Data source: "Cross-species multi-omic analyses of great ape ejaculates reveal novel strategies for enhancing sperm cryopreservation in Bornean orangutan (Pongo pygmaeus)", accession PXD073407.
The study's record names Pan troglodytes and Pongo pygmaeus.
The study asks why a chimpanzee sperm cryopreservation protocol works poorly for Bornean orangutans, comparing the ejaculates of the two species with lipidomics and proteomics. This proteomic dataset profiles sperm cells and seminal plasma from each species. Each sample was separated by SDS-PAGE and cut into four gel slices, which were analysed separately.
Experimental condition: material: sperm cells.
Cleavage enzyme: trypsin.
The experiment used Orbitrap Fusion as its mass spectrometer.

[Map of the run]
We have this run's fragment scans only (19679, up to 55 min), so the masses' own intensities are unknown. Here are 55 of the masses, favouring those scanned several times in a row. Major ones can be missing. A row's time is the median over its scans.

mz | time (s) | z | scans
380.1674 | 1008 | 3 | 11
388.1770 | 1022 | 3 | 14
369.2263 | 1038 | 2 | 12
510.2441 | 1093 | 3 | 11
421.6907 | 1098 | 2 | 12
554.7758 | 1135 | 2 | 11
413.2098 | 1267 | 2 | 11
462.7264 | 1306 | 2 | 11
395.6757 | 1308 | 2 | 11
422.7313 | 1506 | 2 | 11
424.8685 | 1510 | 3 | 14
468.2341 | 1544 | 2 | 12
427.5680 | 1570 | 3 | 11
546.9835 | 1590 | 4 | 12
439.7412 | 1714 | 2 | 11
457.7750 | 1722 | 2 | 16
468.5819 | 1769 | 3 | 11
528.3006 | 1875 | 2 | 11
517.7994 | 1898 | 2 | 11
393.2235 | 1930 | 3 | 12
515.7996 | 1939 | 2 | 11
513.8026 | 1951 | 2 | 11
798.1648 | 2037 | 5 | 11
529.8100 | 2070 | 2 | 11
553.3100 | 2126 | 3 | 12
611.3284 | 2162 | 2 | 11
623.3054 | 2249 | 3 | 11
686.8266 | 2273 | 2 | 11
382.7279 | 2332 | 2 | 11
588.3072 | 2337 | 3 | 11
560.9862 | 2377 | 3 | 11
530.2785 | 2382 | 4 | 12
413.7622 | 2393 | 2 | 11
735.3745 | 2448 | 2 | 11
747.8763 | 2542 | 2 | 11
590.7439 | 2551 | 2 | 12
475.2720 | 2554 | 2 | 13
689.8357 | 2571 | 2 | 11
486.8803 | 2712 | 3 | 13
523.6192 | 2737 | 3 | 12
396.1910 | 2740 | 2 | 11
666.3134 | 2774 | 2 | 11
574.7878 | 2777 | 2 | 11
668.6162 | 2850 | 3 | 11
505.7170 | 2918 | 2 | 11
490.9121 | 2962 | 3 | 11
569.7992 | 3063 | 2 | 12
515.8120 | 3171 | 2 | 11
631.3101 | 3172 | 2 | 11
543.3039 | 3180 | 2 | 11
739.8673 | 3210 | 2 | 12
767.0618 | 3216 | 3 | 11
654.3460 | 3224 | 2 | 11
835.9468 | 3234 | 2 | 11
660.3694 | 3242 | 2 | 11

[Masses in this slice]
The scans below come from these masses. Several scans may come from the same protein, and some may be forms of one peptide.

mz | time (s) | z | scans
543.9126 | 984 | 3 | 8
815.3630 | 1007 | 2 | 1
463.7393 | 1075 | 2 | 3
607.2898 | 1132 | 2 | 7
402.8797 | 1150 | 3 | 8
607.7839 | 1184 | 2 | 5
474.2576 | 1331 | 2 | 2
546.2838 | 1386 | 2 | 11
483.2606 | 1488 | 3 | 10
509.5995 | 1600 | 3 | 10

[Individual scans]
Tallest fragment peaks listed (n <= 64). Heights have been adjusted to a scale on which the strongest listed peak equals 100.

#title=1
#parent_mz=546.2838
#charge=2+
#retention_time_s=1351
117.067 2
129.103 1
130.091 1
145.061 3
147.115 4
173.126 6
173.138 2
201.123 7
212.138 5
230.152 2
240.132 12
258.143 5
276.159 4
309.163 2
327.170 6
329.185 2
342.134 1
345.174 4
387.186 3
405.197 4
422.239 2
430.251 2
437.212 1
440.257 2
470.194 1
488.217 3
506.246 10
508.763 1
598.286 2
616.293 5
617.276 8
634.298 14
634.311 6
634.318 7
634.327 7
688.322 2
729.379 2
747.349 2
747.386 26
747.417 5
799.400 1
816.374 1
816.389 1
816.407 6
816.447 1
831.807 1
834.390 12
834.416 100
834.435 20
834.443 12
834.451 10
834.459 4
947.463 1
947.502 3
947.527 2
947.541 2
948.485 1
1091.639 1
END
Fragment annotation: 147.115: y1 +K; 276.159: y2 +E; 405.197: y3 +E; 506.246: y4 +T; 634.311: y5 +Q; 747.386: y6 +I; 834.416: y7 +S; 947.502: y8 +I; 145.061: b2 +GS; 258.143: b3 +I; 345.174: b4 +S; 816.407: b8; 129.103: y1-H2O; 387.186: y3-H2O; 616.293: y5-H2O; 617.276: y5-NH3; 729.379: y6-H2O; 508.763: y9-H2O^2+; 240.132: b3-H2O; 327.170: b4-H2O; 440.257: b5-H2O; 117.067: a2; 230.152: a3; 173.126: internal-SI-CO; 201.123: internal-SI
Plausible peptides:
* GSISIQTEEK - 0.99
From: Semenogelin-2 (SEMG2, P0C7A5, Pongo pygmaeus)

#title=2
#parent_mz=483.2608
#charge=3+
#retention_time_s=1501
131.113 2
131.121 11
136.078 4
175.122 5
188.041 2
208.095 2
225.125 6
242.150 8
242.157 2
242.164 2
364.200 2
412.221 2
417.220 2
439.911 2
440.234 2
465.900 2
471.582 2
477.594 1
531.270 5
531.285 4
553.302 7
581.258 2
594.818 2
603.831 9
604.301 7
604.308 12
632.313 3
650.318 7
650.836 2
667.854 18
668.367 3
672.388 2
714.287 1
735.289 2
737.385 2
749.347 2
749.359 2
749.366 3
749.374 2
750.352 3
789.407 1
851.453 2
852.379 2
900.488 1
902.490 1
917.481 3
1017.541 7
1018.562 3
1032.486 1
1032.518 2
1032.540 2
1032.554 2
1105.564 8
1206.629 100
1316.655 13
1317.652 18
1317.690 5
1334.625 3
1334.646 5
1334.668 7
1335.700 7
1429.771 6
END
Fragment annotation: 175.122: y1 +R; 581.258: y4 +YQD; 749.359: y6 +PA; 1018.562: y8 +LR; 1105.564: y9 +S; 553.302: y9^2+; 1206.629: y10 +T; 1334.668: y11 +Q; 667.854: y11^2+; 242.150: b2 +LQ; 594.818: y10-H2O^2+; 1316.655: y11-H2O; 1317.652: y11-NH3; 225.125: b2-NH3; 412.221: b4-H2O; 136.078: immonium Y
Plausible peptides:
* LQTSLRPAYQDR - 0.99
From: Semenogelin-2 (SEMG2, P0C7A5, Pongo pygmaeus)

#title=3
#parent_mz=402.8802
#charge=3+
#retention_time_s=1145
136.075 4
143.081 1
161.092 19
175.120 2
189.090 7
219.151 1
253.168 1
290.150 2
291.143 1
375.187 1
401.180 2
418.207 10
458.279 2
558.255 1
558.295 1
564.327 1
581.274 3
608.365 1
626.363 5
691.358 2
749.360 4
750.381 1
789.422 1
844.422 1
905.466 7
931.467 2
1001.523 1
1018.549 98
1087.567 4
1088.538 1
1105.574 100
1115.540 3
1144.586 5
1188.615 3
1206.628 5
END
Against scan 2, the neutral mass is about 241.14 Da lighter. The peaks in common include scan 2's y1, y6, y8 and y9.
Fragment annotation: 175.120: y1 +R; 290.150: y2 +D; 418.207: y3 +Q; 581.274: y4 +Y; 291.143: y4^2+; 749.360: y6 +PA; 375.187: y6^2+; 905.466: y7 +R; 1018.549: y8 +L; 1105.574: y9 +S; 189.090: b2 +TS; 458.279: b4 +LR; 626.363: b6 +PA; 789.422: b7 +Y; 401.180: y3-NH3; 1001.523: y8-NH3; 1087.567: y9-H2O; 1088.538: y9-NH3; 608.365: b6-H2O; 161.092: a2; 1206.628: precursor; 136.075: immonium Y
Plausible peptides:
* TSLRPAYQDR - 0.99
From: Semenogelin-2 (SEMG2, P0C7A5, Pongo pygmaeus)

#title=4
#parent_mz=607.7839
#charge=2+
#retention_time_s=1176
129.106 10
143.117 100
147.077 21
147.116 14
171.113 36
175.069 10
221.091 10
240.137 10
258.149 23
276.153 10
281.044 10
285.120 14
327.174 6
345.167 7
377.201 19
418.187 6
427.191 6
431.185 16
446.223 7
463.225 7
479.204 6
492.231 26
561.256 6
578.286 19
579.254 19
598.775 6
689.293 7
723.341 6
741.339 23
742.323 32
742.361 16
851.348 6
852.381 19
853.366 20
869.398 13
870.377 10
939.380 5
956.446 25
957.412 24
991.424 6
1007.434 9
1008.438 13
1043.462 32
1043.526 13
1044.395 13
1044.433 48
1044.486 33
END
Fragment annotation: 276.153: y2 +EK; 377.201: y3 +T; 492.231: y4 +N[Deamidated]; 579.254: y5 +S; 742.323: y6 +Y; 870.377: y7 +Q; 957.412: y8 +S; 479.204: y8^2+; 1044.433: y9 +S; 171.113: b2 +GL; 258.149: b3 +S; 723.341: b7; 561.256: y5-H2O; 852.381: y7-H2O; 853.366: y7-NH3; 240.137: b3-H2O; 143.117: a2; 598.775: precursor-H2O^2+; 147.077: internal-SS-CO; 175.069: internal-SS
Plausible peptides:
* GLSSQYSN[Deamidated]TEK - 0.50
* GISSQYSN[Deamidated]TEK - 0.50
From: Semenogelin-2 (SEMG2, P0C7A5, Pongo pygmaeus)

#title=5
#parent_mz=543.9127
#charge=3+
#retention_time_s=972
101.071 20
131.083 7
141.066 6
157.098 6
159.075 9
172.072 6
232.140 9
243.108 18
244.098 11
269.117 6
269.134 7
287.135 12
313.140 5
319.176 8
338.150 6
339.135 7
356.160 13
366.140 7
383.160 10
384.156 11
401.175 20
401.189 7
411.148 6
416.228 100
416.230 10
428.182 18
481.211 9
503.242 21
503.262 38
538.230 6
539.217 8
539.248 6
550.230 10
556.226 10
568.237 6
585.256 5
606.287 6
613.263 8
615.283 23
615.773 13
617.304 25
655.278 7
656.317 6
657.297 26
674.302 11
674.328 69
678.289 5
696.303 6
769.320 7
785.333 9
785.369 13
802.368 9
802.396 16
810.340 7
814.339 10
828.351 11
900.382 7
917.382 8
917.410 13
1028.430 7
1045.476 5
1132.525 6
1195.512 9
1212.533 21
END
Fragment annotation: 232.140: y2 +GR; 319.176: y3 +S; 416.228: y4 +P; 503.262: y5 +S; 617.304: y6 +N; 674.328: y7 +G; 802.368: y8 +Q; 917.410: y9 +D; 1045.476: y10 +Q; 615.283: y12^2+ +PS; 159.075: b2 +GT; 287.135: b3 +Q; 401.175: b4 +N; 585.256: b6 +PS; 828.351: b8 +QD; 656.317: y7-H2O; 657.297: y7-NH3; 785.369: y8-NH3; 900.382: y9-NH3; 1028.430: y10-NH3; 1212.533: y12-NH3; 141.066: b2-H2O; 383.160: b4-H2O; 384.156: b4-NH3; 481.211: b5-NH3; 568.237: b6-NH3; 696.303: b7-NH3; 810.340: b8-H2O; 131.083: a2; 538.230: precursor-NH3^3+; 172.072: internal-GN; 243.108: internal-QN; 356.160: internal-GNSP; 428.182: internal-PSQD; 613.263: internal-PSQDQG; 101.071: immonium Q
Plausible peptides:
* GTQNPSQDQGNSPSGR - 0.99
From: Semenogelin-2 (SEMG2, P0C7A5, Pongo pygmaeus)

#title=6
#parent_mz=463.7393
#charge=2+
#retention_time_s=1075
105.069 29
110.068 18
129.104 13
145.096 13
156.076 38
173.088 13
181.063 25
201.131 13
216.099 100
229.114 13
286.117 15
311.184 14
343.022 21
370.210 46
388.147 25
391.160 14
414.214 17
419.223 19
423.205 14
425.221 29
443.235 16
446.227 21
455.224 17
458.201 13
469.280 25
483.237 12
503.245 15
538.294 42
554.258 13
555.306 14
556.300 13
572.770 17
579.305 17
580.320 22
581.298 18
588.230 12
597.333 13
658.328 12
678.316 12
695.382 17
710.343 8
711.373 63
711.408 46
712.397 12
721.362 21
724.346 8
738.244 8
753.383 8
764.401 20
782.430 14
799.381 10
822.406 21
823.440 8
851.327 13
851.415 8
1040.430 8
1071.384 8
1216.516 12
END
Fragment annotation: 156.076: y1 +H; 370.210: y3 +TI; 469.280: y4 +V; 597.333: y5 +Q; 711.373: y6 +N; 216.099: b2 +SQ; 458.201: b4 +NQ; 658.328: b6 +VT; 580.320: y5-NH3; 822.406: y7-NH3; 753.383: b7-H2O; 455.224: precursor-NH3^2+
Plausible peptides:
* SQNQVTIH - 0.99
From: Semenogelin-2 (SEMG2, P0C7A5, Pongo pygmaeus)

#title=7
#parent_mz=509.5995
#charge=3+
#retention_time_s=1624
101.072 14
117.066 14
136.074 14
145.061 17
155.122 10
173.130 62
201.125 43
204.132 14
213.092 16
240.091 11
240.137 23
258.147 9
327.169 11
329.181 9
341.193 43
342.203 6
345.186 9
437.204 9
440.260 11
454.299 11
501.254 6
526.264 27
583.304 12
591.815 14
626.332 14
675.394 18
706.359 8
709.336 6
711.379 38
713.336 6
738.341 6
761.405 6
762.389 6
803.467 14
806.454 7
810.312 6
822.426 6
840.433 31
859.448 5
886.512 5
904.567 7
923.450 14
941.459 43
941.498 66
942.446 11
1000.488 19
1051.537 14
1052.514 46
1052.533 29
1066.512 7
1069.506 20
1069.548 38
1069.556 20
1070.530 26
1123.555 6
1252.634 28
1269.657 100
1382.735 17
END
Fragment annotation: 204.132: y2 +GK; 341.193: y3 +H; 711.379: y6 +EQI; 840.433: y7 +E; 941.459: y8 +T; 1069.506: y9 +Q; 591.815: y10^2+ +I; 1269.657: y11 +S; 1382.735: y12 +I; 145.061: b2 +GS; 258.147: b3 +I; 822.426: y7-H2O; 923.450: y8-H2O; 1051.537: y9-H2O; 1052.514: y9-NH3; 526.264: y9-H2O^2+; 583.304: y10-NH3^2+; 1252.634: y11-NH3; 626.332: y11-H2O^2+; 240.137: b3-H2O; 327.169: b4-H2O; 117.066: a2; 173.130: internal-SI-CO; 201.125: internal-SI; 329.181: internal-SIQ; 101.072: immonium Q
Plausible peptides:
* GSISIQTEEQIHGK - 0.99
From: Semenogelin-2 (SEMG2, P0C7A5, Pongo pygmaeus)

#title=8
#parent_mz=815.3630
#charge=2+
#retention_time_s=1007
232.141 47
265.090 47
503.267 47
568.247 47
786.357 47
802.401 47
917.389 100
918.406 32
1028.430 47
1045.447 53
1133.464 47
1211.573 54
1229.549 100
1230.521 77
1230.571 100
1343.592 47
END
Same neutral mass as scan 5, in a different charge state. Shared peaks include scan 5's y2, y5 and y9.
Fragment annotation: 232.141: y2 +GR; 503.267: y5 +SPS; 917.389: y9; 1045.447: y10 +Q; 1229.549: y12 +PS; 1343.592: y13 +N; 1028.430: y10-NH3; 568.247: b6-NH3
Plausible peptides:
* GTQNPSQDQGNSPSGR - 0.90
From: Semenogelin-2 (SEMG2, P0C7A5, Pongo pygmaeus)

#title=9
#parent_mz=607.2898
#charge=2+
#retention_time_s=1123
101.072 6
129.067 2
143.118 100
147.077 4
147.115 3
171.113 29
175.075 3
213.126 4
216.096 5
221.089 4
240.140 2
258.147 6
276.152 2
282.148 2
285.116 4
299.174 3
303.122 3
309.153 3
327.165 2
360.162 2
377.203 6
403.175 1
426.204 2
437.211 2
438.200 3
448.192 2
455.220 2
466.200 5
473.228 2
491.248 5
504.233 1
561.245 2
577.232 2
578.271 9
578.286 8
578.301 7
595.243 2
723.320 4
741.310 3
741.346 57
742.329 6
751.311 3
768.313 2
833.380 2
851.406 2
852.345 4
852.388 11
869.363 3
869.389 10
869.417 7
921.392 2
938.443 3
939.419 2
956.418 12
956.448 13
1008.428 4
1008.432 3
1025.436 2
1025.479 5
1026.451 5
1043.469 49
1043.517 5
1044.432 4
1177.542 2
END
Fragment annotation: 147.115: y1 +K; 276.152: y2 +E; 377.203: y3 +T; 491.248: y4 +N; 578.271: y5 +S; 741.346: y6 +Y; 869.389: y7 +Q; 956.418: y8 +S; 1043.469: y9 +S; 171.113: b2 +GL; 258.147: b3 +S; 473.228: b5 +SQ; 723.320: b7 +YS; 561.245: y5-NH3; 851.406: y7-H2O; 852.388: y7-NH3; 426.204: y7-H2O^2+; 939.419: y8-NH3; 1025.436: y9-H2O; 1026.451: y9-NH3; 327.165: b4-H2O; 455.220: b5-H2O; 921.392: b9-NH3; 143.118: a2; 216.096: internal-SQ; 101.072: immonium Q
Plausible peptides:
* GLSSQYSNTEK - 0.50
* GISSQYSNTEK - 0.50
From: Semenogelin-2 (SEMG2, P0C7A5, Pongo pygmaeus)

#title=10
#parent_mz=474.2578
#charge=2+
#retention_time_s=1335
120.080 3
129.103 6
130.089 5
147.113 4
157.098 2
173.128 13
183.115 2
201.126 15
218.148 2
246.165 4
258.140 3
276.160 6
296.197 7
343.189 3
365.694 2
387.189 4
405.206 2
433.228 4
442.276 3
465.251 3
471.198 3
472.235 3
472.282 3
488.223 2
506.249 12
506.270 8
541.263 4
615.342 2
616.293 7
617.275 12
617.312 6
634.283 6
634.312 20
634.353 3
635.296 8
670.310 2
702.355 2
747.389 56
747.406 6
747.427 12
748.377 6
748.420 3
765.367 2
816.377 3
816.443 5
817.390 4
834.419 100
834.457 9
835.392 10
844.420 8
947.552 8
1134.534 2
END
Compared with scan 1, this peptide measures about 144.05 Da lighter. The peaks in common include that scan's y1, y2, y3, y4, y5, y6 and y7. Moved by the same mass: that scan's b4 to 201.126 (b2 here).
Fragment annotation: 147.113: y1 +K; 276.160: y2 +E; 405.206: y3 +E; 506.249: y4 +T; 634.312: y5 +Q; 747.389: y6 +I; 834.419: y7 +S; 201.126: b2 +IS; 442.276: b4 +IQ; 129.103: y1-H2O; 130.089: y1-NH3; 258.140: y2-H2O; 387.189: y3-H2O; 616.293: y5-H2O; 617.275: y5-NH3; 365.694: y6-NH3^2+; 817.390: y7-NH3; 183.115: b2-H2O; 296.197: b3-H2O; 173.128: a2; 465.251: precursor-H2O^2+
Plausible peptides:
* ISIQTEEK - 0.99
From: Semenogelin-2 (SEMG2, P0C7A5, Pongo pygmaeus)

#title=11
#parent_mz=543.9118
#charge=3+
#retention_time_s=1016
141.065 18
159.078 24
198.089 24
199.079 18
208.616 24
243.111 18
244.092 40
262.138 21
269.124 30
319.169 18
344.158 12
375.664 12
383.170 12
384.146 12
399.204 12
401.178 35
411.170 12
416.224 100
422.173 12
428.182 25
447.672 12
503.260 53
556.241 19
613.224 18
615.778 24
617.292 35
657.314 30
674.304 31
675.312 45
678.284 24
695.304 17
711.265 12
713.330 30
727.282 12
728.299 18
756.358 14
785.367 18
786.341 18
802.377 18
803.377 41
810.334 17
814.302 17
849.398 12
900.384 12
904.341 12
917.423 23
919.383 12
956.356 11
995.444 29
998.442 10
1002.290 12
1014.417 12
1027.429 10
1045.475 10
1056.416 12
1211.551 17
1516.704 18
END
The same precursor as scan 5. The peaks in common include scan 5's b4, y3, y4, y5, y6, y8, y9 and y10.
Fragment annotation: 319.169: y3 +SGR; 416.224: y4 +P; 208.616: y4^2+; 503.260: y5 +S; 617.292: y6 +N; 802.377: y8 +QG; 917.423: y9 +D; 1045.475: y10 +Q; 159.078: b2 +GT; 401.178: b4 +QN; 713.330: b7 +PSQ; 399.204: y4-NH3; 785.367: y8-NH3; 900.384: y9-NH3; 1211.551: y12-H2O; 141.065: b2-H2O; 269.124: b3-H2O; 383.170: b4-H2O; 384.146: b4-NH3; 695.304: b7-H2O; 810.334: b8-H2O; 243.111: internal-QN; 244.092: internal-QD; 344.158: internal-TQN
Plausible peptides:
* GTQNPSQDQGNSPSGR - 0.99
From: Semenogelin-2 (SEMG2, P0C7A5, Pongo pygmaeus)

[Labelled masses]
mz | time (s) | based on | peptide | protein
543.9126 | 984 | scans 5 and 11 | GTQNPSQDQGNSPSGR | SEMG2
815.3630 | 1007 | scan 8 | GTQNPSQDQGNSPSGR | SEMG2
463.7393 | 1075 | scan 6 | SQNQVTIH | SEMG2
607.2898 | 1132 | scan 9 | GLSSQYSNTEK (I or L uncertain) | SEMG2
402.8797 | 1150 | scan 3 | TSLRPAYQDR | SEMG2
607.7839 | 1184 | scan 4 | GLSSQYSN[Deamidated]TEK (I or L uncertain) | SEMG2
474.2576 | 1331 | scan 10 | ISIQTEEK | SEMG2
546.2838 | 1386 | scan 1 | GSISIQTEEK | SEMG2
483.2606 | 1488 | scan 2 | LQTSLRPAYQDR | SEMG2
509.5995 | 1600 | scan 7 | GSISIQTEEQIHGK | SEMG2

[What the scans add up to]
- Scans 1, 2, 3, 4, 5, 6, 7, 8, 9, 10 and 11: 8 peptides of Semenogelin-2 (SEMG2, P0C7A5, Pongo pygmaeus). These scans cover residues 138-164, 233-244, 313-320, 325-332, 371-384 and 431-440 of its 581 residues.